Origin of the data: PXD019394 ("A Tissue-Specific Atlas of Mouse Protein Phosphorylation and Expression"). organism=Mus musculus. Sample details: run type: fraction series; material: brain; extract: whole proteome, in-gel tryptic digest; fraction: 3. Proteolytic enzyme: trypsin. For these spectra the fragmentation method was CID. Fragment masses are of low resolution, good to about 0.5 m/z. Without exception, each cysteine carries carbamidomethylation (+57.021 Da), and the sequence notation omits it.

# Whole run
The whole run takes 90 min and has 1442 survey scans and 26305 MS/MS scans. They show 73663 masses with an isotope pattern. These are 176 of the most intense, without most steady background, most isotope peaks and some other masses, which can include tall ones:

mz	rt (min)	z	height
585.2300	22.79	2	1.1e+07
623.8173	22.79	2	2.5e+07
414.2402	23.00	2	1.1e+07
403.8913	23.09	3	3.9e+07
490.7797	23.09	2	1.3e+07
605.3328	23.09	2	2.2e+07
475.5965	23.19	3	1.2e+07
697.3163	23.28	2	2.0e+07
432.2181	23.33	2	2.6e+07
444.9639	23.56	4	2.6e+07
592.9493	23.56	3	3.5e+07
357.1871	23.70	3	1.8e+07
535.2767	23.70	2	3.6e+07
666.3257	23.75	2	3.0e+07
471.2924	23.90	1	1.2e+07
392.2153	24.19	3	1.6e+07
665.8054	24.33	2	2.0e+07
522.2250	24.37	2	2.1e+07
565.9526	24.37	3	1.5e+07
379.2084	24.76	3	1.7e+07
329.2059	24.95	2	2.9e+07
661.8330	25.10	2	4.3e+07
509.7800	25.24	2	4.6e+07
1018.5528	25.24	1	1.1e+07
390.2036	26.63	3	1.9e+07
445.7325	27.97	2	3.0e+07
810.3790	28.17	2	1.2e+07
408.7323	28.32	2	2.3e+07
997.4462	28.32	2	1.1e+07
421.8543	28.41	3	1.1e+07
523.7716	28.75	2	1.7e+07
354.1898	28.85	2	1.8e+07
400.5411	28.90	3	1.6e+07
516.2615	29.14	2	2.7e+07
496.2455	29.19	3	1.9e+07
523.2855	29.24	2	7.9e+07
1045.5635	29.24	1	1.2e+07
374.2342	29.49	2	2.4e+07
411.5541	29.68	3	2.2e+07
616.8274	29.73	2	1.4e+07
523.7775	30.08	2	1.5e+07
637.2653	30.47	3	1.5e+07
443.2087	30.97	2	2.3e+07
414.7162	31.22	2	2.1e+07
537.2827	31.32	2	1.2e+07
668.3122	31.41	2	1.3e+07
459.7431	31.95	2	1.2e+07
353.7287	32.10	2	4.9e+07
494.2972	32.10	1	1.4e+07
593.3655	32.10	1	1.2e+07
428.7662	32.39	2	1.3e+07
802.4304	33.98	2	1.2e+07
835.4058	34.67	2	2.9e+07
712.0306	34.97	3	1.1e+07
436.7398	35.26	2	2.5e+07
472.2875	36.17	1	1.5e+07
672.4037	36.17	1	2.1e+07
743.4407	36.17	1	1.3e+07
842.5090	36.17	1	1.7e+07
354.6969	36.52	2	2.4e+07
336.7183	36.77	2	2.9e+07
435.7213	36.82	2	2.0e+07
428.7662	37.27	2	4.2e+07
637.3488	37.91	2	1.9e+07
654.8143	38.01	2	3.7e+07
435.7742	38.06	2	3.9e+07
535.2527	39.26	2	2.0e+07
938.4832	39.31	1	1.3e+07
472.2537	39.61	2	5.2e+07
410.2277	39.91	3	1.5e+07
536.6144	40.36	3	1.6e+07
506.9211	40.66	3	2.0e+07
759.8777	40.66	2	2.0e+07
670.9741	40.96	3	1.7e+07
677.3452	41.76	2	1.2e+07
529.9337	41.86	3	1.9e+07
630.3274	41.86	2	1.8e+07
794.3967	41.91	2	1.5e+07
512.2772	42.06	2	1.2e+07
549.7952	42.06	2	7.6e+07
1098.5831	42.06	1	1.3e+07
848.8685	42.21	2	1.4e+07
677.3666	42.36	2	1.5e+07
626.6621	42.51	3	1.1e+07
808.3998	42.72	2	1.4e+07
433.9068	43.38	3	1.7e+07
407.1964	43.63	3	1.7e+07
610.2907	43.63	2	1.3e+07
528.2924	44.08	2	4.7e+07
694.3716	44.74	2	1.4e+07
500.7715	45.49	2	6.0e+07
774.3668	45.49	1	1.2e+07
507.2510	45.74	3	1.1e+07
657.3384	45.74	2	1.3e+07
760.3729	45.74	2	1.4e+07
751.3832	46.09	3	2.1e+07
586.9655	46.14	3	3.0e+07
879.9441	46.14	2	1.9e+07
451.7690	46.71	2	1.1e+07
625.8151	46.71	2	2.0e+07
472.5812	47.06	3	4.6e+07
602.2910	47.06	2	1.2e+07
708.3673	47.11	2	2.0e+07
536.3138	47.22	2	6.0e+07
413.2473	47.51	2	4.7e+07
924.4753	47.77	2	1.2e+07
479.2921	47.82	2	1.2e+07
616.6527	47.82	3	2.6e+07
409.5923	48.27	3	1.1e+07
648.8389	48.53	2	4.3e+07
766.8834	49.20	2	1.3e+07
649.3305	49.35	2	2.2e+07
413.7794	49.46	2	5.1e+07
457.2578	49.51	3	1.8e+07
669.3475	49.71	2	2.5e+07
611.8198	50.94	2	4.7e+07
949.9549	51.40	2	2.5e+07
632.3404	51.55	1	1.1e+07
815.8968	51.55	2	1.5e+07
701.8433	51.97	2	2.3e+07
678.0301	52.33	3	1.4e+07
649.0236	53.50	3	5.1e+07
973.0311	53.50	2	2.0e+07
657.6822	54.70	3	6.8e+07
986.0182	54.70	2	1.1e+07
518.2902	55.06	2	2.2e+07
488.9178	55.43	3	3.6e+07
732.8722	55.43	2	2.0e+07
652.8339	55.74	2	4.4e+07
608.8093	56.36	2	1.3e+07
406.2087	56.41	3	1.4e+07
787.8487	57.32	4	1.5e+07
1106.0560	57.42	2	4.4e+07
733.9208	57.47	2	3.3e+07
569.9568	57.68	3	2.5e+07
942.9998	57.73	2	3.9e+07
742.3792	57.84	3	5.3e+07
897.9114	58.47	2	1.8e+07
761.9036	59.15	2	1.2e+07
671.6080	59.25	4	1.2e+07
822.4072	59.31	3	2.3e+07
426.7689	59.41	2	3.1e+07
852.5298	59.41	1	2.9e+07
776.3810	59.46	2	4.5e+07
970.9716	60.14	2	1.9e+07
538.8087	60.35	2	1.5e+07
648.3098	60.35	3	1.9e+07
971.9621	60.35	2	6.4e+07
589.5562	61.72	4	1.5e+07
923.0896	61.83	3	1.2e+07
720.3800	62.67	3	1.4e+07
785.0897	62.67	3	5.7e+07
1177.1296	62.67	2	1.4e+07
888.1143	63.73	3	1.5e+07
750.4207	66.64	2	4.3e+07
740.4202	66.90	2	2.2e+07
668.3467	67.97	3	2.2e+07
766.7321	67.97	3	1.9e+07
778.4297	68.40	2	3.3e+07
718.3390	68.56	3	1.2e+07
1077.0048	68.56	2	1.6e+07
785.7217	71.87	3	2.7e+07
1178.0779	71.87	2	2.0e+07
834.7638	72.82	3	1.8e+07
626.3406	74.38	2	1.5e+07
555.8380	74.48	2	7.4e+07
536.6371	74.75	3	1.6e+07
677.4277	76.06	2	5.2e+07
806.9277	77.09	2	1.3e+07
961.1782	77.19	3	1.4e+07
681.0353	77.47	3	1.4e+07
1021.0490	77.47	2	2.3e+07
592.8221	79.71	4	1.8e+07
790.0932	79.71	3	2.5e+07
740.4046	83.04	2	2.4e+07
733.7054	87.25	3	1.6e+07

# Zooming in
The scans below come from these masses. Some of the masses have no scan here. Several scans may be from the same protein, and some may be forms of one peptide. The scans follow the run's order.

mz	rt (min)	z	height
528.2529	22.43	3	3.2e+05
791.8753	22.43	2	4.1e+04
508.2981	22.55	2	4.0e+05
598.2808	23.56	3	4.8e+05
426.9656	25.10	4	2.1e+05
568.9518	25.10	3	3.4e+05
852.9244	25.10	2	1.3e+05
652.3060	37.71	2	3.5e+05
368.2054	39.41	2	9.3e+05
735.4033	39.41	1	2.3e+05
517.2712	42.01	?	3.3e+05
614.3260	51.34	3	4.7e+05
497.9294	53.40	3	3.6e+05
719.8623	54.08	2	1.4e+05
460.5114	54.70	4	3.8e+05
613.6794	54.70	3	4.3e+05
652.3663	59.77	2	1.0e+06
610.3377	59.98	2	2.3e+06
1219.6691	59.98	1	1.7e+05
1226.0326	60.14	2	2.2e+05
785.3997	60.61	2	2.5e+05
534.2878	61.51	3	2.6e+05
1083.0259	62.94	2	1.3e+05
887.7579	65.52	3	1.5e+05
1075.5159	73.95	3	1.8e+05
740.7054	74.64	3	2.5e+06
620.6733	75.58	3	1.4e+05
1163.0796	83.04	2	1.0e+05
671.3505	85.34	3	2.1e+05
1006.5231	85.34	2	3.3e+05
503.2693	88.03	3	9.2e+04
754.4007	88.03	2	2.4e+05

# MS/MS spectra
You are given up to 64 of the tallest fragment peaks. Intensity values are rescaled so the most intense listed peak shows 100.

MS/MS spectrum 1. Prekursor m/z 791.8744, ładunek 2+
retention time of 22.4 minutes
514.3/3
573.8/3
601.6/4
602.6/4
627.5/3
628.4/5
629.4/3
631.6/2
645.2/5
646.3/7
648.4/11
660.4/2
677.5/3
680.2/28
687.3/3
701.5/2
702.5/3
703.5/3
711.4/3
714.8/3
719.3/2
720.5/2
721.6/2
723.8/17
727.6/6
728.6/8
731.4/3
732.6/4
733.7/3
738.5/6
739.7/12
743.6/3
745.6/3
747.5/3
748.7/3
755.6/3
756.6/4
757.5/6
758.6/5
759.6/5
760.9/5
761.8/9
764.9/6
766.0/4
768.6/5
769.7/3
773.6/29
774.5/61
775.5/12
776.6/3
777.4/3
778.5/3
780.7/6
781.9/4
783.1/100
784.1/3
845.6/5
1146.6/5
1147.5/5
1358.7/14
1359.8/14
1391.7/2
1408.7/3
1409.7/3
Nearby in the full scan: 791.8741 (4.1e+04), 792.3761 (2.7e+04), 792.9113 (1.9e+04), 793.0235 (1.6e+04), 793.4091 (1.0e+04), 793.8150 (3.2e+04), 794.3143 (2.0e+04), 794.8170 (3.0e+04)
Plausible peptides: {"HSPDTAEGQLKEDR": "confident, 99%"}
From: Rapamycin-insensitive companion of mTOR (Rictor, Q6QI06)
Assigned peaks:
* 660.4 = y5
* 680.2 = y12^2
* 723.8 = y13^2
* 738.5 = b7
* 777.4 = b8-H2O
* 783.1 = precursor-H2O^2
* 845.6 = y7
* 1358.7 = y12
* 1359.8 = y12 13C
* 1391.7 = b13-NH3
* 1408.7 = b13
* 1409.7 = b13 13C

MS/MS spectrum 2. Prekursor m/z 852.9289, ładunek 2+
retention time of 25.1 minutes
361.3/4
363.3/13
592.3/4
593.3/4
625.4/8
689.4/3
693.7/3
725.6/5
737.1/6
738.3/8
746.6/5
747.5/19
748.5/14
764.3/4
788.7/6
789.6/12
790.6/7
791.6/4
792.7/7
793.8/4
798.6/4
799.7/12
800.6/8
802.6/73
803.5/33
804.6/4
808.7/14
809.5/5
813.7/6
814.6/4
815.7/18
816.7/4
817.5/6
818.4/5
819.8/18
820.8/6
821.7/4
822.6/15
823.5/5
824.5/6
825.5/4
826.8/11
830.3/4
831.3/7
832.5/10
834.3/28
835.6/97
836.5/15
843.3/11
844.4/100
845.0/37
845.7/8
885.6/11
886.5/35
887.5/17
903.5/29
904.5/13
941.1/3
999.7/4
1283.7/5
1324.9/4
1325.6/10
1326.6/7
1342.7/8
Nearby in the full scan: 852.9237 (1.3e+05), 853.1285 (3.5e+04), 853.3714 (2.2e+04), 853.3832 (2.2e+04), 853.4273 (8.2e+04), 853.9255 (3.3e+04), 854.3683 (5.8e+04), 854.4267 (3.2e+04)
Plausible peptides: {"QHRPTPADLGPGDTSR": "fairly confident, 90%"}
From: Centrosomal protein of 170 kDa protein B (Cep170b, Q80U49)
Assigned peaks:
* 363.3 = y3
* 592.3 = a5
* 788.7 = b7
* 802.6 = y8
* 803.5 = y8 13C
* 844.4 = precursor-H2O^2
* 885.6 = b8-H2O
* 886.5 = b8-NH3
* 887.5 = b8-NH3 13C
* 903.5 = b8
* 904.5 = b8 13C
* 999.7 = b9-NH3
* 1283.7 = y13
* 1325.6 = b13-NH3
* 1326.6 = b13-NH3 13C
* 1342.7 = b13

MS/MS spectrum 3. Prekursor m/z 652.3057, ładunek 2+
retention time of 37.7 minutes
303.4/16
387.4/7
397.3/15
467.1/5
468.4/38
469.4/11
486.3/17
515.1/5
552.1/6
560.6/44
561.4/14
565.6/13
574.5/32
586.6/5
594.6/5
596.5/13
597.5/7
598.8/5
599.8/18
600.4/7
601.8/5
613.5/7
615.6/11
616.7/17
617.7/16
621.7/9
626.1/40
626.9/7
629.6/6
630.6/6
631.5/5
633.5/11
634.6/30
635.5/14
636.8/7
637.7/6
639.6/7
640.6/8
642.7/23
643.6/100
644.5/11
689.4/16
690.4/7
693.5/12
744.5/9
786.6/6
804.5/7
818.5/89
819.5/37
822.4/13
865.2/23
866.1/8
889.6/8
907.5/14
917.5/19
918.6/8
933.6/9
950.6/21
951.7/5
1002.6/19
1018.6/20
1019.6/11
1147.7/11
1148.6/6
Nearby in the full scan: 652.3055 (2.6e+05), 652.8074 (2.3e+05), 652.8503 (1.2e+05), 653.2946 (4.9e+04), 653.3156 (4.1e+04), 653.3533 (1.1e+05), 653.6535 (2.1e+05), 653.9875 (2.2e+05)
Plausible peptides: {"GVETVEEYSYK": "confident, 99%"}
From: Mitogen-activated protein kinase kinase kinase 4 (Map3k4, O08648)
Assigned peaks:
* 387.4 = b4
* 397.3 = y3
* 468.4 = b5-H2O
* 469.4 = b5-H2O 13C
* 486.3 = b5
* 574.5 = y9^2
* 643.6 = precursor-H2O^2
* 689.4 = y5
* 690.4 = y5 13C
* 744.5 = b7
* 818.5 = y6
* 819.5 = y6 13C
* 889.6 = b8-H2O
* 907.5 = b8
* 917.5 = y7
* 918.6 = y7 13C
* 1018.6 = y8
* 1019.6 = y8 13C
* 1147.7 = y9
* 1148.6 = y9 13C

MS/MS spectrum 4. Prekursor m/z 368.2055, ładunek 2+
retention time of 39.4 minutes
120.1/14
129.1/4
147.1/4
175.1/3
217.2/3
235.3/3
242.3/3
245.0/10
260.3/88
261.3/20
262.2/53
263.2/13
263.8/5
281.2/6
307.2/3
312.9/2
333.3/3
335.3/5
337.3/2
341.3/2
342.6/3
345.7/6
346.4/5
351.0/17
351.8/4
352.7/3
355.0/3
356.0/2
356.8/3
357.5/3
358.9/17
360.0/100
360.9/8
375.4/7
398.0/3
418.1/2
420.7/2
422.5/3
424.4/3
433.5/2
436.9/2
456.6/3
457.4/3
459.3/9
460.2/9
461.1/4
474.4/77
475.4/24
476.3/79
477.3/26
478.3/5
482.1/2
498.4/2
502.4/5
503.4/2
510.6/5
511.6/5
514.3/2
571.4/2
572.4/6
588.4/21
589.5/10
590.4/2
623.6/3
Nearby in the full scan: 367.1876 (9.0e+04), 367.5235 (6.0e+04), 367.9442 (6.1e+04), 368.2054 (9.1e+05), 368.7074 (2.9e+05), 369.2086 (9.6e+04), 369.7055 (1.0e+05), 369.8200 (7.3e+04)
Plausible peptides: {"FLGGVDK": "confident, 99%"}
From: ADP/ATP translocase 2 (Slc25a5, P51881)
Assigned peaks:
* 261.3 = b2
* 262.2 = y2
* 375.4 = b4
* 474.4 = b5
* 475.4 = y5
* 588.4 = y6

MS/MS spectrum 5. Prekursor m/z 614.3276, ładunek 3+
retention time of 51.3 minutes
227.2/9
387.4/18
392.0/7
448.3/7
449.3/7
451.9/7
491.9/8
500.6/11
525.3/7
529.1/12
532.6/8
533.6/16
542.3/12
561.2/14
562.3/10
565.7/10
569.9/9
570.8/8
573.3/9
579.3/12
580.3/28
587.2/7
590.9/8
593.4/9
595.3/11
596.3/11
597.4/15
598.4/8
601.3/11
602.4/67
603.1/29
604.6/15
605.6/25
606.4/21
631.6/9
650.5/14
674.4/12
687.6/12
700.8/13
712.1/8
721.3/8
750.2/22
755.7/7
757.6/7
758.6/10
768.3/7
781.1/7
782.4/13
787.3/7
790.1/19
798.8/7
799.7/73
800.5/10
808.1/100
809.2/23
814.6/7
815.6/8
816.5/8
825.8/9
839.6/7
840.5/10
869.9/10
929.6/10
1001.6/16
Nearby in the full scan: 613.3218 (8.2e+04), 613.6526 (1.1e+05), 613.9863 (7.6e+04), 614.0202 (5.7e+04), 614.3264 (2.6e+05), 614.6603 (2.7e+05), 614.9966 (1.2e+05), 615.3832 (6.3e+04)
Plausible peptides: {"LQAHEAAHAAAGPGEVLAK": "tentative, 50%", "LLTTILHSDGDLTEQGK": "doubtful, 10%"}
Different peptides fit this precursor.
From: Zinc finger protein 574 (Znf574, Q8BY46), if the peptide is right
Assigned peaks, taking the likeliest candidate:
* 491.9 = b10-H2O^2
* 542.3 = y5-NH3 or b17^3
* 561.2 = b5-H2O or y12^2
* 579.3 = b5
* 596.3 = y13^2
* 650.5 = b6
* 721.3 = b7
* 929.6 = b9

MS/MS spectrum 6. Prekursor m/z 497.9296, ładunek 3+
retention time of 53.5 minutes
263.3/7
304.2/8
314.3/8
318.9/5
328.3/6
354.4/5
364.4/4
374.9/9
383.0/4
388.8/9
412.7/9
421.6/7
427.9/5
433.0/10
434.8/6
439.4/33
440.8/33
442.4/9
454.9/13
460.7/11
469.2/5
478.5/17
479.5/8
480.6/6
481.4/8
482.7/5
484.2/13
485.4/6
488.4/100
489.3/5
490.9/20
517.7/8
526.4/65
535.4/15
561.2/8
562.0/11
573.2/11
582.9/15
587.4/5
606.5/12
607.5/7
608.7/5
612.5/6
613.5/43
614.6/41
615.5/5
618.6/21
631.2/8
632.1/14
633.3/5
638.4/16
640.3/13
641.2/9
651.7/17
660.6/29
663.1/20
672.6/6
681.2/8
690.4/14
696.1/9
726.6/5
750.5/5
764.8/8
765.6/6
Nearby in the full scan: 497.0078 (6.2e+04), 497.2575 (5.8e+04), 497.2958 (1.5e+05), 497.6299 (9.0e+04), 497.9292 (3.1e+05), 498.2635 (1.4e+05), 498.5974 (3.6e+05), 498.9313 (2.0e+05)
Plausible peptides: {"AATSEGPLFAASIEK": "doubtful, 35%"}
From: Zinc finger C3HC-type protein 1 (Zc3hc1, Q80YV2), if the peptide is right
Assigned peaks:
* 442.4 = b5-H2O
* 488.4 = y9^2
* 618.6 = y6

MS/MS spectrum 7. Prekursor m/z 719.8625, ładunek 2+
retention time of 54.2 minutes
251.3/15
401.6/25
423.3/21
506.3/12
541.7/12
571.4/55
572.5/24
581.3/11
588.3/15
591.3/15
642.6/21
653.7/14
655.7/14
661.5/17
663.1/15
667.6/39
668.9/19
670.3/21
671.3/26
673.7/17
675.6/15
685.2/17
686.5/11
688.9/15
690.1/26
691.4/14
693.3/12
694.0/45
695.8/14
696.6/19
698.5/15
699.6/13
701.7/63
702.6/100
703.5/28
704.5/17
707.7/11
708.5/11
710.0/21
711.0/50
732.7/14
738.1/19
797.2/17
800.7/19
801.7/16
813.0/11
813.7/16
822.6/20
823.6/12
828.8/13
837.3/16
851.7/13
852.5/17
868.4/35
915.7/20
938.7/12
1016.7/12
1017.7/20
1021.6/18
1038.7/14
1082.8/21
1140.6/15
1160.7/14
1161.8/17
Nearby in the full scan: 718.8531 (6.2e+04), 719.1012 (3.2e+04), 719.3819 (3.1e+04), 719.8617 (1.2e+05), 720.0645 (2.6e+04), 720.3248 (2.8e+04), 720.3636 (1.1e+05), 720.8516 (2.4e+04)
Plausible peptides: {"DYGSTDSAAGLLIR": "confident, 99%"}
From: Ral GTPase-activating protein subunit beta (Ralgapb, Q8BQZ4)
Assigned peaks:
* 251.3 = a2
* 423.3 = b4
* 506.3 = b5-H2O
* 571.4 = y5
* 572.5 = y5 13C
* 642.6 = y6
* 696.6 = y7-NH3
* 711.0 = precursor-H2O^2
* 800.7 = y8
* 868.4 = b9
* 915.7 = y9
* 1016.7 = y10
* 1038.7 = b11
* 1160.7 = y12

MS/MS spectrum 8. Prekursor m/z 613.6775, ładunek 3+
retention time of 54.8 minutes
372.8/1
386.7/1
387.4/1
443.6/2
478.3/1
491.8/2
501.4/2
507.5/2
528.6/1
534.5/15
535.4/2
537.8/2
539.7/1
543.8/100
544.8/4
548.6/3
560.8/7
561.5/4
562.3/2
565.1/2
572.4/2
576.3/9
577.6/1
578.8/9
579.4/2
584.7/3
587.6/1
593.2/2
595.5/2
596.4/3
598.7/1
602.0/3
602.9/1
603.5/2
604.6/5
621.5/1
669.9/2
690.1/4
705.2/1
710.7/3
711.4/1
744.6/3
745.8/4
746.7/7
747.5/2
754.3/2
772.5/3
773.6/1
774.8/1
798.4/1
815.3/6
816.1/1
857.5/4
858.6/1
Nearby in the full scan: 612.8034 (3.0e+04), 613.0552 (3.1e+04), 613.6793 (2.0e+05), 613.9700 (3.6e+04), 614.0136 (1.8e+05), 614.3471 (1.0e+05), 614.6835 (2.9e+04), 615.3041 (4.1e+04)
Plausible peptides: {"LPHISSHPLLQDLAAAR": "confident, 99%"}
From: Centrosomal protein of 170 kDa protein B (Cep170b, Q80U49)
Assigned peaks:
* 501.4 = y5
* 534.5 = y10^2
* 543.8 = y15^3
* 576.3 = y16^3
* 690.1 = y13^2
* 744.6 = y7
* 746.7 = y14^2
* 772.5 = b7
* 773.6 = b7 13C
* 815.3 = y15^2
* 857.5 = y8
* 858.6 = y8 13C

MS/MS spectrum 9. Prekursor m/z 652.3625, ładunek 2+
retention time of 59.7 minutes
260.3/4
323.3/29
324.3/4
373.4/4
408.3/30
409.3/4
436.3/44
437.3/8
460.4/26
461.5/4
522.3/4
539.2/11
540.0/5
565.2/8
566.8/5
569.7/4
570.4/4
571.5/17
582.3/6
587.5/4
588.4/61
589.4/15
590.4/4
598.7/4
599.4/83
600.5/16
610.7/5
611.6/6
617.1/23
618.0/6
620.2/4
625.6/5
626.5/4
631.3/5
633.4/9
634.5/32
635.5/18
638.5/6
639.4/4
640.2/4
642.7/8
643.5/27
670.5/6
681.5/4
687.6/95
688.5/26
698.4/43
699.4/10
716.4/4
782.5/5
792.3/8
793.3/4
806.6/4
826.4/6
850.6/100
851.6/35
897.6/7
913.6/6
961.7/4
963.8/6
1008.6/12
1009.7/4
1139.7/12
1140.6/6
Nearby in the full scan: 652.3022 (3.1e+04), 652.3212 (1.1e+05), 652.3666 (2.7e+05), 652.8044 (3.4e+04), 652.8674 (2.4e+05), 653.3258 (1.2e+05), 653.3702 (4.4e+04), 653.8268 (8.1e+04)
Plausible peptides: {"EPNLYVQSILK": "fairly confident, 90%"}
From: Ral GTPase-activating protein subunit beta (Ralgapb, Q8BQZ4)
Assigned peaks:
* 260.3 = y2
* 323.3 = b3-H2O
* 373.4 = y3
* 436.3 = b4-H2O
* 460.4 = y4
* 461.5 = y4 13C
* 570.4 = y5-H2O
* 571.5 = y5-NH3
* 588.4 = y5
* 589.4 = y5 13C
* 599.4 = b5-H2O
* 600.5 = b5-H2O 13C
* 643.5 = precursor-H2O^2
* 670.5 = y6-NH3
* 687.6 = y6
* 688.5 = y6 13C
* 698.4 = b6-H2O
* 716.4 = b6
* 850.6 = y7
* 851.6 = y7 13C
* 913.6 = b8-H2O
* 963.8 = y8
* 1139.7 = b10-H2O
* 1140.6 = b10-H2O 13C

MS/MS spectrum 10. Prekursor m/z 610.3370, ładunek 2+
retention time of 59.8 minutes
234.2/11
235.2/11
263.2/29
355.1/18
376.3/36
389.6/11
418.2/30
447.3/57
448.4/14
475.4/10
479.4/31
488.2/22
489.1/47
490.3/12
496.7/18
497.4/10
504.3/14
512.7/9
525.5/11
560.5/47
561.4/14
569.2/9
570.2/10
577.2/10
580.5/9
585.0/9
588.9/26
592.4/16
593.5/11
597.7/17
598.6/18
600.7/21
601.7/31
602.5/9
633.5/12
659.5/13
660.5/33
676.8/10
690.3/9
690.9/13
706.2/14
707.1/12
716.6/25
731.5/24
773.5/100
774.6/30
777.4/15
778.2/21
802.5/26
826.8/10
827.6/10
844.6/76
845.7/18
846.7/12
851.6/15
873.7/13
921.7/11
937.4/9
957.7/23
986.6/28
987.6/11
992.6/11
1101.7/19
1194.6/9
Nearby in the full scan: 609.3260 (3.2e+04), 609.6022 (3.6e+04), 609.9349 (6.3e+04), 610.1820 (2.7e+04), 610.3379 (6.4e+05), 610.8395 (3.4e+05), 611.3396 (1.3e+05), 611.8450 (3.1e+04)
Plausible peptides: {"DFLAGGVAAAISK": "confident, 99%"}
From: ADP/ATP translocase 2 (Slc25a5, P51881)
Assigned peaks:
* 234.2 = y2
* 263.2 = b2
* 376.3 = b3
* 447.3 = b4
* 448.4 = b4 13C
* 479.4 = y11^2
* 504.3 = b5
* 560.5 = y6
* 601.7 = precursor-H2O^2
* 659.5 = y7
* 660.5 = b7
* 716.6 = y8
* 731.5 = b8
* 773.5 = y9
* 774.6 = y9 13C
* 802.5 = b9
* 844.6 = y10
* 845.7 = y10 13C
* 957.7 = y11
* 986.6 = b11
* 987.6 = b11 13C

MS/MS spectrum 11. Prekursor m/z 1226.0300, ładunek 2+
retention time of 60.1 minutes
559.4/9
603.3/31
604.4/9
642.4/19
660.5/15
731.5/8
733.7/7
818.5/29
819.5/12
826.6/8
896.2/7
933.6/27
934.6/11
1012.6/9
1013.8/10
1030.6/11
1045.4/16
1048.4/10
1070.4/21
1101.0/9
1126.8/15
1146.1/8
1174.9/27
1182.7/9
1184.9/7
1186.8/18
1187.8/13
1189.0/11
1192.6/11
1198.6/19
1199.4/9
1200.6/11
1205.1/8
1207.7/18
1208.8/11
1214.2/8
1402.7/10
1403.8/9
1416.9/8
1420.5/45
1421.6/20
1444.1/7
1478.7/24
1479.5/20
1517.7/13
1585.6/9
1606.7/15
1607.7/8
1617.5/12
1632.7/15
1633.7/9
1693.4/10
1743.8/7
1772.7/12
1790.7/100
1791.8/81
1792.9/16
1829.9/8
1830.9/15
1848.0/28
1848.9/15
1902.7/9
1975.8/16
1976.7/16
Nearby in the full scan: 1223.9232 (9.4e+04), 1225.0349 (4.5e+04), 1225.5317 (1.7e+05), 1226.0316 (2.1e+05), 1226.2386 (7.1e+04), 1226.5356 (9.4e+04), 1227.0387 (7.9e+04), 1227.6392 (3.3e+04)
Plausible peptides: {"TPLYGQPSWWGEDDSGAPSEDR isolated at M+1": "confident, 99%"}
From: Centrosomal protein of 170 kDa protein B (Cep170b, Q80U49)
Assigned peaks:
* 603.3 = y5
* 604.4 = y5 13C
* 642.4 = b6-H2O
* 660.5 = b6
* 731.5 = y7
* 818.5 = y8
* 819.5 = y8 13C
* 826.6 = b8-H2O
* 896.2 = y16^2
* 933.6 = y9
* 934.6 = y9 13C
* 1012.6 = b9-H2O
* 1030.6 = b9
* 1048.4 = y10
* 1126.8 = y20^2
* 1198.6 = b10-H2O
* 1199.4 = b10-H2O 13C
* 1402.7 = b12
* 1403.8 = b12 13C
* 1420.5 = y13
* 1421.6 = y13 13C
* 1517.7 = b13
* 1606.7 = y14
* 1607.7 = y14 13C
* 1632.7 = b14
* 1633.7 = b14 13C
* 1772.7 = y16-H2O
* 1790.7 = y16
* 1791.8 = y16 13C
* 1829.9 = b17-H2O
* 1830.9 = b17-NH3
* 1848.0 = b17
* 1848.9 = b17 13C
* 1975.8 = y18
* 1976.7 = y18 13C

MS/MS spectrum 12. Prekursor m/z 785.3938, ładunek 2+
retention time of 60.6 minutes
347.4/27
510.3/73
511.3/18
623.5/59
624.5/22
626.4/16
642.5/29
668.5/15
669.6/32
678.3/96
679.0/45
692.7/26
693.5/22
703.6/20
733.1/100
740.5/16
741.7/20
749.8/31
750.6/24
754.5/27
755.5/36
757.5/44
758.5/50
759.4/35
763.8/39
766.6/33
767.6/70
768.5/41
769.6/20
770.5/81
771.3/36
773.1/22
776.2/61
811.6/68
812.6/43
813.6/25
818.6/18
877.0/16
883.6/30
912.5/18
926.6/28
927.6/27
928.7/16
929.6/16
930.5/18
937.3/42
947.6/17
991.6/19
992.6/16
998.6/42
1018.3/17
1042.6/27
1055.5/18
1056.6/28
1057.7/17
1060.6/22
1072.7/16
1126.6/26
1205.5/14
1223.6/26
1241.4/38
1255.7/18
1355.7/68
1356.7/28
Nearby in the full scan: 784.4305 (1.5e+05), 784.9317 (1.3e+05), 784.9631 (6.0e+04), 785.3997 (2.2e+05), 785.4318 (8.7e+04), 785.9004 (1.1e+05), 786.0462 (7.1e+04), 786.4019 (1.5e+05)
Plausible peptides: {"TINDQDLFLYTAR": "fairly confident, 90%"}
From: Mitogen-activated protein kinase kinase kinase 4 (Map3k4, O08648)
Assigned peaks:
* 347.4 = y3
* 510.3 = y4
* 511.3 = y4 13C
* 623.5 = y5
* 624.5 = y5 13C
* 770.5 = y6
* 771.3 = y6 13C
* 776.2 = precursor-H2O^2
* 883.6 = y7
* 930.5 = b8-NH3
* 947.6 = b8
* 998.6 = y8
* 1042.6 = b9-H2O
* 1060.6 = b9
* 1126.6 = y9
* 1223.6 = b10
* 1355.7 = y11
* 1356.7 = y11 13C

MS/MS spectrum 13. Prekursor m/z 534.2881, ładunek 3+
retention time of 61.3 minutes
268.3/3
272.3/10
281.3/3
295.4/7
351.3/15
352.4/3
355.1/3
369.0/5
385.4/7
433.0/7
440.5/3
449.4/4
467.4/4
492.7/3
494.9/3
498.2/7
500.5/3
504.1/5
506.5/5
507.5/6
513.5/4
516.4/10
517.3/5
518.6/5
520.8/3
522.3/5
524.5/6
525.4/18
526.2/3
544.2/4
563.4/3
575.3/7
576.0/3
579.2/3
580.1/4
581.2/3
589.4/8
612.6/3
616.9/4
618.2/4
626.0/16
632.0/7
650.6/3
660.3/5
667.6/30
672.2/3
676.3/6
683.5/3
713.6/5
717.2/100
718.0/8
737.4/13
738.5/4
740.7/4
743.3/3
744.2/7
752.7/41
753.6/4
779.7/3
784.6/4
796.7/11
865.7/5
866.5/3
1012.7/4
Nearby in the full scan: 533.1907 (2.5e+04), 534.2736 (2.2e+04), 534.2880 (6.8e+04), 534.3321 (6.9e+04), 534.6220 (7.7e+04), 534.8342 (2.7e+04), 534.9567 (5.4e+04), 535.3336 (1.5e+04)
Plausible peptides: {"PAVALHFQSIADGFK": "confident, 99%"}
From: Son of sevenless homolog 2 (Sos2, Q02384)
Assigned peaks:
* 268.3 = b3
* 351.3 = y3
* 352.4 = y3 13C
* 589.4 = b6
* 626.0 = b12^2
* 632.0 = y11^2
* 650.6 = y6
* 667.6 = y12^2
* 717.2 = y13^2
* 737.4 = y7
* 738.5 = y7 13C
* 752.7 = y14^2
* 865.7 = y8
* 866.5 = y8 13C
* 1012.7 = y9

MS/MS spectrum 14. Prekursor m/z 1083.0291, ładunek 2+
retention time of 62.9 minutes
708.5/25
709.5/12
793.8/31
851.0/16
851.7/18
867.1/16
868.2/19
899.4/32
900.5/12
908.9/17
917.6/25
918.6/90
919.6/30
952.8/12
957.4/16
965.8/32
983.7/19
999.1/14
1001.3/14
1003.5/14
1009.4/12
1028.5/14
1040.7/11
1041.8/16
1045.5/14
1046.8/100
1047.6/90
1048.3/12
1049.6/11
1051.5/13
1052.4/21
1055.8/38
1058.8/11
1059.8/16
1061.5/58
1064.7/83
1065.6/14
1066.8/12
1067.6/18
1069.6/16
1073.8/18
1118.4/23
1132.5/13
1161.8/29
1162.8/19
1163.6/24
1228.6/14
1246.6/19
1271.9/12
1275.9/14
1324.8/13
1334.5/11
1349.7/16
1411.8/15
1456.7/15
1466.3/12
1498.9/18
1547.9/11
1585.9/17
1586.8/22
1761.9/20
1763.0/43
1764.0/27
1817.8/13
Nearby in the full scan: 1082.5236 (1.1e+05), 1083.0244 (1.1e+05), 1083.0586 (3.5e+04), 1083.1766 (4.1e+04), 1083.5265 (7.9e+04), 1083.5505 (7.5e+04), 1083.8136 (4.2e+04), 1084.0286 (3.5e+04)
Plausible peptides: {"FSNDDSSSYDKPITFLSLK isolated at M+1": "confident, 99%"}
From: Ral GTPase-activating protein subunit beta (Ralgapb, Q8BQZ4)
Assigned peaks:
* 708.5 = y6
* 709.5 = y6 13C
* 793.8 = y14^2
* 851.0 = y15^2
* 918.6 = y8
* 919.6 = y8 13C
* 965.8 = y17^2
* 1003.5 = b9
* 1046.8 = y9
* 1073.8 = precursor-H2O^2
* 1118.4 = b10
* 1161.8 = y10
* 1162.8 = y10 13C
* 1228.6 = b11-H2O
* 1246.6 = b11
* 1324.8 = y11
* 1411.8 = y12
* 1456.7 = b13
* 1498.9 = y13
* 1585.9 = y14
* 1817.8 = b16

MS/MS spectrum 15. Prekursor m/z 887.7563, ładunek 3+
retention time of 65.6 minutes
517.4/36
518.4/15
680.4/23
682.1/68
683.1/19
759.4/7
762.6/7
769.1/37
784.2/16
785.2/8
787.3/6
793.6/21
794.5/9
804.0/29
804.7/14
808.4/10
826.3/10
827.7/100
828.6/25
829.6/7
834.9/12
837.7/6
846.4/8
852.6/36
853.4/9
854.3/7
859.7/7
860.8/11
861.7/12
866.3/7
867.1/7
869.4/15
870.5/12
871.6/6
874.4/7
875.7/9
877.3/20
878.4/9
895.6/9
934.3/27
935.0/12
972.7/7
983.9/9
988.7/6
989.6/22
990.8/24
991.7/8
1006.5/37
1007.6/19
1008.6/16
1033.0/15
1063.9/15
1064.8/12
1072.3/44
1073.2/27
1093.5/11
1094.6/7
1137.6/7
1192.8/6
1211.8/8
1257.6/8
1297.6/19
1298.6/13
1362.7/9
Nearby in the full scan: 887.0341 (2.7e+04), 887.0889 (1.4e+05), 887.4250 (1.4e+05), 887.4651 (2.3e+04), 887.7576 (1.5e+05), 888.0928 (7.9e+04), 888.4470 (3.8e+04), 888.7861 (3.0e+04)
Plausible peptides: {"FQEQFLNVSGM[Oxidation]PQELSQYPCLK isolated at M+2": "leaning, 80%", "FQEQFLNVSGM[Oxidation]PQ[Deamidated]ELSQYPCLK isolated at M+1": "doubtful, 10%", "FQEQFLN[Deamidated]VSGM[Oxidation]PQELSQYPCLK isolated at M+1": "doubtful, 5%"}
The 1 Da shift has two readings: isotope or deamidation.
From: Ral GTPase-activating protein subunit beta (Ralgapb, Q8BQZ4)
Assigned peaks, taking the likeliest candidate:
* 517.4 = y4
* 518.4 = y4 13C
* 680.4 = y5 or b5
* 682.1 = y11^2
* 784.2 = y13^2
* 793.6 = b6
* 794.5 = b6 13C
* 808.4 = y6
* 826.3 = b14^2
* 827.7 = y14^2
* 877.3 = y15^2
* 895.6 = y7
* 934.3 = y16^2
* 989.6 = b8-NH3
* 990.8 = y17^2 or b17^2
* 1006.5 = b8
* 1007.6 = b8 13C
* 1008.6 = y8
* 1072.3 = b18^2
* 1093.5 = b9
* 1094.6 = b9 13C
* 1137.6 = y9
* 1192.8 = y20^2
* 1297.6 = b11
* 1298.6 = b11 13C
* 1362.7 = y11

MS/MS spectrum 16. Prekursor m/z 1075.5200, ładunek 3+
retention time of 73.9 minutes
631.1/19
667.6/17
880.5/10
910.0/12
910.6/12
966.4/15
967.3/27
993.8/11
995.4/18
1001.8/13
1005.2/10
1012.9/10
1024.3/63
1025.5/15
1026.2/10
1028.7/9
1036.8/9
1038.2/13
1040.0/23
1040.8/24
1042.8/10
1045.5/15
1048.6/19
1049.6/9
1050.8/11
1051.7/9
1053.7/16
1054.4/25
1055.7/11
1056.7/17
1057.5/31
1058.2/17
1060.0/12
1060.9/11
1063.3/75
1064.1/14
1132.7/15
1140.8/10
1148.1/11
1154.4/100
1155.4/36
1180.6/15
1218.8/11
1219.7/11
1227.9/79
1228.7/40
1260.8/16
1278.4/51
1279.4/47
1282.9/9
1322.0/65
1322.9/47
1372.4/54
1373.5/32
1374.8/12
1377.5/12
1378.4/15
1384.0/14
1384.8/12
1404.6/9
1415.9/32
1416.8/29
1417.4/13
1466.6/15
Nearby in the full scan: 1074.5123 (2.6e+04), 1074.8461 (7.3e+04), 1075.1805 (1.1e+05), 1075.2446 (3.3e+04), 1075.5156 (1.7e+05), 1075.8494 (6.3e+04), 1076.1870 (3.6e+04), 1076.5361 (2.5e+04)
Plausible peptides: {"FGSTSTSTFFLDINEDAEPAFYDRPGPIK isolated at M+2": "leaning, 80%", "FGSTSTSTFFLDIN[Deamidated]EDAEPAFYDRPGPIK isolated at M+1": "doubtful, 5%"}
The 1 Da shift has two readings: isotope or deamidation.
From: Rapamycin-insensitive companion of mTOR (Rictor, Q6QI06)
Assigned peaks, taking the likeliest candidate:
* 631.1 = y11^2
* 667.6 = y6
* 910.0 = y16^2
* 966.4 = y17^2
* 1024.3 = y18^2
* 1045.5 = b10-H2O
* 1063.3 = b10
* 1154.4 = y20^2
* 1227.9 = y21^2
* 1260.8 = y11
* 1278.4 = y22^2 or b23^2
* 1322.0 = y23^2
* 1372.4 = y24^2
* 1404.6 = b13
* 1415.9 = y25^2
* 1466.6 = y26^2

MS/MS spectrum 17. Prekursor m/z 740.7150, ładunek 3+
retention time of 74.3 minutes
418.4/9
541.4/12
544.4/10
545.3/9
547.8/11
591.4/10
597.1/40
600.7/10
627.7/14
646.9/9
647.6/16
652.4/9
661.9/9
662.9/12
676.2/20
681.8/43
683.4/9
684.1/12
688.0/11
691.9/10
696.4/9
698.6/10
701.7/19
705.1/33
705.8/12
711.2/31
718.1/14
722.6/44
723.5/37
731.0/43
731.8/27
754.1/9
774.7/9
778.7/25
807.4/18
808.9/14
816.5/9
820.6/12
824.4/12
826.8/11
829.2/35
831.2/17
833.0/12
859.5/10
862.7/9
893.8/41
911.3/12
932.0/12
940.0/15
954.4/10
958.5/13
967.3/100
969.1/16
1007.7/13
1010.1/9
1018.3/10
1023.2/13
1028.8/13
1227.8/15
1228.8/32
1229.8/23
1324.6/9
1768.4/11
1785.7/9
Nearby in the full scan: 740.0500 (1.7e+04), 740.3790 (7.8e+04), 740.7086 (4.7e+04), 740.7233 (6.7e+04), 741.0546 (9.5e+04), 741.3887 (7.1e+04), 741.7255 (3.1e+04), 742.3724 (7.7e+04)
Plausible peptides: {"TGQFETFDLMTLHPIEIAR isolated at M+1": "confident, 99%"}
From: Son of sevenless homolog 2 (Sos2, Q02384)
Assigned peaks:
* 418.4 = y7^2
* 647.6 = y11^2
* 684.1 = b12-H2O^2
* 688.0 = y17^3
* 698.6 = y6
* 705.1 = y12^2
* 778.7 = y13^2
* 829.2 = y14^2
* 893.8 = y15^2
* 967.3 = y16^2
* 1023.2 = b18^2

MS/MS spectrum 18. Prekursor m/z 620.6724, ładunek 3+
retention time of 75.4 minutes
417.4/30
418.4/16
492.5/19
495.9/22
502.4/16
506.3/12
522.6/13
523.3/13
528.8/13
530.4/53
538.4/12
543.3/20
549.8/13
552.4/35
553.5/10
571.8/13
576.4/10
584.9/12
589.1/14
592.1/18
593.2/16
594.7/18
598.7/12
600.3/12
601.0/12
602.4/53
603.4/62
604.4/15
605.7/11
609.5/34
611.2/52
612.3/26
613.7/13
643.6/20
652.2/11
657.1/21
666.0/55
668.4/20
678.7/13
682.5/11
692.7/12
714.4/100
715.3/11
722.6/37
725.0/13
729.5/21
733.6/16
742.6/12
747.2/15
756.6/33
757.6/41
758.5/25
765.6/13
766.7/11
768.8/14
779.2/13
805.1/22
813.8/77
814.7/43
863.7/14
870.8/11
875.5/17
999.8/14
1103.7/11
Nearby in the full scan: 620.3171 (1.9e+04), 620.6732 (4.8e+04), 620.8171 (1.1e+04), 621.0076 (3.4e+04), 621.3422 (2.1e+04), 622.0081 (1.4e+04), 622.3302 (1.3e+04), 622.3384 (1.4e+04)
Plausible peptides: {"SFCKPQELLNLLIER": "confident, 99%"}
From: Son of sevenless homolog 2 (Sos2, Q02384)
Assigned peaks:
* 417.4 = y3
* 492.5 = y8^2
* 495.9 = b8^2
* 506.3 = b4-NH3
* 523.3 = b4
* 530.4 = y4
* 552.4 = b9^2
* 602.4 = b5-H2O
* 603.4 = b5-NH3
* 604.4 = b5-NH3 13C
* 609.5 = b10^2
* 643.6 = y5
* 666.0 = b11^2
* 722.6 = b12^2
* 733.6 = y12^2
* 757.6 = y6
* 758.5 = y6 13C
* 779.2 = b13^2
* 813.8 = y13^2
* 870.8 = y7
* 1103.7 = b9

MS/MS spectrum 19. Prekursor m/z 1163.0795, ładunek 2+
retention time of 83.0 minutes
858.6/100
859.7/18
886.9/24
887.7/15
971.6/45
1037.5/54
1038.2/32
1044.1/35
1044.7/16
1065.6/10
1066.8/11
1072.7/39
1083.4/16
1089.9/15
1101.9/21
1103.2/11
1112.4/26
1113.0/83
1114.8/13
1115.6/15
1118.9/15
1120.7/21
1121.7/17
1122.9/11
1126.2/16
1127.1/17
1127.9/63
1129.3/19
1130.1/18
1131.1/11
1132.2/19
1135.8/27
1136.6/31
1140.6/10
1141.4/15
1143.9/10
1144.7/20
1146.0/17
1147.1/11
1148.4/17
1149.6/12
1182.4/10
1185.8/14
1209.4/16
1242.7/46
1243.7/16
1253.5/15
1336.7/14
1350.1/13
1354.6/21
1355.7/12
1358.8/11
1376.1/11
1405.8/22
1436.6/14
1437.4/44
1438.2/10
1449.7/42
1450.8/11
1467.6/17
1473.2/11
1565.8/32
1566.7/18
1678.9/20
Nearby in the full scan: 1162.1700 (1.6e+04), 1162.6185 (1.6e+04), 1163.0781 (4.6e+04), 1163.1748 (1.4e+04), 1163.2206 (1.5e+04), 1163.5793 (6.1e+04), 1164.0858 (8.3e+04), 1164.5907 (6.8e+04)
Plausible peptides: {"WTMEVICYGLTLPLDGETVK": "fairly confident, 90%"}
From: Ral GTPase-activating protein subunit beta (Ralgapb, Q8BQZ4)
Assigned peaks:
* 858.6 = y8
* 859.7 = y8 13C
* 971.6 = y9
* 1065.6 = b8-H2O
* 1072.7 = y10
* 1140.6 = b9
* 1185.8 = y11
* 1242.7 = y12
* 1243.7 = y12 13C
* 1336.7 = b11-H2O
* 1354.6 = b11
* 1355.7 = b11 13C
* 1405.8 = y13
* 1449.7 = b12-H2O
* 1450.8 = b12-H2O 13C
* 1565.8 = y14
* 1566.7 = y14 13C
* 1678.9 = y15

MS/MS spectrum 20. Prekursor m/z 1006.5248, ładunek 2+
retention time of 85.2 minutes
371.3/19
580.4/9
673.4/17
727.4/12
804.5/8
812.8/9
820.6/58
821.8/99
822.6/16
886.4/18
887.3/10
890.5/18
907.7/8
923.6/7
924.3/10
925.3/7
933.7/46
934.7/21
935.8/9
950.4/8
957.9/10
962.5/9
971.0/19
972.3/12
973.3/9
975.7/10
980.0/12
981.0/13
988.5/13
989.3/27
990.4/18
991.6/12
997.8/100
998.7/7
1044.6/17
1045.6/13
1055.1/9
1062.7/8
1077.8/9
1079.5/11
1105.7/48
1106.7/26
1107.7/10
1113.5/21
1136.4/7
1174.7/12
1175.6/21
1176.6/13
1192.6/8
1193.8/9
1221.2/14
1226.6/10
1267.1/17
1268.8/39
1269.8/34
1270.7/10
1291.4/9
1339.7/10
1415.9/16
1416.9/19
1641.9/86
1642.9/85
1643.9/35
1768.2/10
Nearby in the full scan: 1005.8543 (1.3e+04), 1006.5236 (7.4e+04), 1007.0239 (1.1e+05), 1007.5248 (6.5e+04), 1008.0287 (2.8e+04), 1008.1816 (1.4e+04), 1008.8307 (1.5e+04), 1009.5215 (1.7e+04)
Plausible peptides: {"QLEPEFYTALFQEVGLK": "confident, 99%"}
From: Ral GTPase-activating protein subunit beta (Ralgapb, Q8BQZ4)
Assigned peaks:
* 371.3 = b3
* 580.4 = b5-NH3
* 673.4 = y6
* 727.4 = b6-NH3
* 820.6 = y7
* 821.8 = y14^2
* 890.5 = b7-NH3
* 907.7 = b7
* 933.7 = y8
* 934.7 = y8 13C
* 997.8 = precursor-H2O^2
* 1062.7 = b9-NH3
* 1079.5 = b9
* 1105.7 = y10
* 1106.7 = y10 13C
* 1174.7 = b10-H2O
* 1175.6 = b10-NH3
* 1176.6 = b10-NH3 13C
* 1192.6 = b10
* 1268.8 = y11
* 1269.8 = y11 13C
* 1339.7 = b11
* 1415.9 = y12
* 1641.9 = y14
* 1642.9 = y14 13C

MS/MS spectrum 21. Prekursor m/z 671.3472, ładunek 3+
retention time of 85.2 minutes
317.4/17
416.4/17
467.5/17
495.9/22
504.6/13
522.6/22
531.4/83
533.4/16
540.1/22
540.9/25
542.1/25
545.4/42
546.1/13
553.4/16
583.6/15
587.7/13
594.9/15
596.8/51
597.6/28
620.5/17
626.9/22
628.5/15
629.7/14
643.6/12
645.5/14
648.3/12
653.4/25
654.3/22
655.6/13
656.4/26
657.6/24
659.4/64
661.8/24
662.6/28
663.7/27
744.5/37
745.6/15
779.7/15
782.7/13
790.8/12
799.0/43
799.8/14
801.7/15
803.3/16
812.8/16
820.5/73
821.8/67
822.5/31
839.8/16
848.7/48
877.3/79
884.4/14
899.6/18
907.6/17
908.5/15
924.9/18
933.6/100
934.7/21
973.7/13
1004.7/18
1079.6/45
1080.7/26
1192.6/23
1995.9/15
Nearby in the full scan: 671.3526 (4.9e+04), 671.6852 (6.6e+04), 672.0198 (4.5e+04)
Same neutral mass as scan 20, in a different charge state and at about the same time. Recurring here: that scan's b7, b9, b10, y7 and y14^2.
Plausible peptides: {"QLEPEFYTALFQEVGLK": "confident, 99%"}
From: Ral GTPase-activating protein subunit beta (Ralgapb, Q8BQZ4)
Assigned peaks:
* 317.4 = y3
* 416.4 = y4
* 467.5 = y8^2
* 495.9 = b8-H2O^2
* 504.6 = b8^2
* 531.4 = b9-H2O^2
* 540.1 = b9^2
* 545.4 = y5
* 553.4 = y10^2
* 596.8 = b10^2
* 656.4 = y6-NH3
* 744.5 = b6
* 745.6 = b6 13C
* 799.0 = b13^2
* 820.5 = y7
* 821.8 = y14^2
* 848.7 = b14^2
* 877.3 = b15^2
* 907.6 = b7
* 933.6 = y8 or b16^2
* 1004.7 = y9
* 1079.6 = b9
* 1080.7 = b9 13C
* 1192.6 = b10

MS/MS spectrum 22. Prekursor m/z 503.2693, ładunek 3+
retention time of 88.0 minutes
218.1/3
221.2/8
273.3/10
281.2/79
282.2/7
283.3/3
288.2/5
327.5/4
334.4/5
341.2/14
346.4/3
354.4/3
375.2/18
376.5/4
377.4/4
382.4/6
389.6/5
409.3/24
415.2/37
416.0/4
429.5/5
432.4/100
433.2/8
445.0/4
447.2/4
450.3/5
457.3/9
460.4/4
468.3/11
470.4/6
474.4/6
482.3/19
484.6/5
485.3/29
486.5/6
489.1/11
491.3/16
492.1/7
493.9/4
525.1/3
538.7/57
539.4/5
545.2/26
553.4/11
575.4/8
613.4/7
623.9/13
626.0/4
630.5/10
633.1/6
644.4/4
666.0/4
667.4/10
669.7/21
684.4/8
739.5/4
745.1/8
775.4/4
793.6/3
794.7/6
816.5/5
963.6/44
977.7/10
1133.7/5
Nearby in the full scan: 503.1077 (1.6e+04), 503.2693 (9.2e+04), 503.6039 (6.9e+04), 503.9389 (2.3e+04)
Plausible peptides: {"GISCLVDAFLGISR": "confident, 99%"}
From: Ral GTPase-activating protein subunit beta (Ralgapb, Q8BQZ4)
Assigned peaks:
* 273.3 = y5^2
* 375.2 = y3
* 382.4 = y7^2
* 432.4 = y4
* 433.2 = y4 13C
* 482.3 = b9^2
* 489.1 = y9^2
* 538.7 = b10^2
* 623.9 = b12^2
* 626.0 = y11^2
* 630.5 = b6
* 667.4 = b13^2
* 669.7 = y12^2
* 816.5 = b8
* 963.6 = b9
* 977.7 = y9
* 1133.7 = b11

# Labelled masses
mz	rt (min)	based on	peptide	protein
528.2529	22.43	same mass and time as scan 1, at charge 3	HSPDTAEGQLKEDR	Rictor
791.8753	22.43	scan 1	HSPDTAEGQLKEDR	Rictor
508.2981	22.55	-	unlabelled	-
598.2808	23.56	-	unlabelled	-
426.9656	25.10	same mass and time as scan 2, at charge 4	QHRPTPADLGPGDTSR	Cep170b
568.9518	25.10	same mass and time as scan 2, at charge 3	QHRPTPADLGPGDTSR	Cep170b
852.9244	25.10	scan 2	QHRPTPADLGPGDTSR	Cep170b
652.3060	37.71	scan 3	GVETVEEYSYK	Map3k4
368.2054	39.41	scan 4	FLGGVDK	Slc25a5
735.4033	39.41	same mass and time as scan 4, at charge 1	FLGGVDK	Slc25a5
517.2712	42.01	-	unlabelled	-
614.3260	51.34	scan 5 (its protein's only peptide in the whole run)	LQAHEAAHAAAGPGEVLAK (uncertain)	Znf574, if the peptide is right (rests on one peptide)
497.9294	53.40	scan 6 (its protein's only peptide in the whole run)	AATSEGPLFAASIEK (only a guess)	Zc3hc1, if the peptide is right (rests on one peptide)
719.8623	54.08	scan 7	DYGSTDSAAGLLIR	Ralgapb
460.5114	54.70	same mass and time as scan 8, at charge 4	LPHISSHPLLQDLAAAR	Cep170b
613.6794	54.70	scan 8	LPHISSHPLLQDLAAAR	Cep170b
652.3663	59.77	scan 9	EPNLYVQSILK	Ralgapb
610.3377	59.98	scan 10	DFLAGGVAAAISK	Slc25a5
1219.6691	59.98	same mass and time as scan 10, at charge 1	DFLAGGVAAAISK	Slc25a5
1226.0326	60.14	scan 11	TPLYGQPSWWGEDDSGAPSEDR isolated at M+1	Cep170b
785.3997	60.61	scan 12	TINDQDLFLYTAR	Map3k4
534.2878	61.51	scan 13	PAVALHFQSIADGFK	Sos2
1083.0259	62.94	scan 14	FSNDDSSSYDKPITFLSLK isolated at M+1	Ralgapb
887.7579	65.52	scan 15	FQEQFLNVSGM[Oxidation]PQELSQYPCLK isolated at M+2 (uncertain)	Ralgapb
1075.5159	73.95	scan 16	FGSTSTSTFFLDINEDAEPAFYDRPGPIK isolated at M+2 (uncertain)	Rictor
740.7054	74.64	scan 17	TGQFETFDLMTLHPIEIAR isolated at M+1	Sos2
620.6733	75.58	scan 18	SFCKPQELLNLLIER	Sos2
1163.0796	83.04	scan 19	WTMEVICYGLTLPLDGETVK	Ralgapb
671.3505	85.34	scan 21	QLEPEFYTALFQEVGLK	Ralgapb
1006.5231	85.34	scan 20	QLEPEFYTALFQEVGLK	Ralgapb
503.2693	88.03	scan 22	GISCLVDAFLGISR	Ralgapb
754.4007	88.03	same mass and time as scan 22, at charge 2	GISCLVDAFLGISR	Ralgapb

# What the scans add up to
- Scans 1 and 16: 2 peptides of Rapamycin-insensitive companion of mTOR (Rictor, Q6QI06). These scans cover residues 264-277 and 1052-1080 of its 1708 residues.
- Scans 2, 8 and 11: 3 peptides of Centrosomal protein of 170 kDa protein B (Cep170b, Q80U49). These scans cover residues 164-185, 877-893 and 1004-1019 of its 1574 residues.
- Scans 3 and 12: 2 peptides of Mitogen-activated protein kinase kinase kinase 4 (Map3k4, O08648). These scans cover residues 124-134 and 269-281 of its 1597 residues.
- Scans 4 and 10: 2 peptides of ADP/ATP translocase 2 (Slc25a5, P51881). These scans cover residues 11-23 and 99-105 of its 298 residues.
- Scans 7, 9, 14, 15, 19, 20, 21 and 22: 7 peptides of Ral GTPase-activating protein subunit beta (Ralgapb, Q8BQZ4). These scans cover residues 65-84, 111-121, 308-329, 341-354, 631-649, 737-750 and 1464-1480 of its 1484 residues.
- Scans 13, 17 and 18: 3 peptides of Son of sevenless homolog 2 (Sos2, Q02384). These scans cover residues 317-331, 632-646 and 767-785 of its 1333 residues.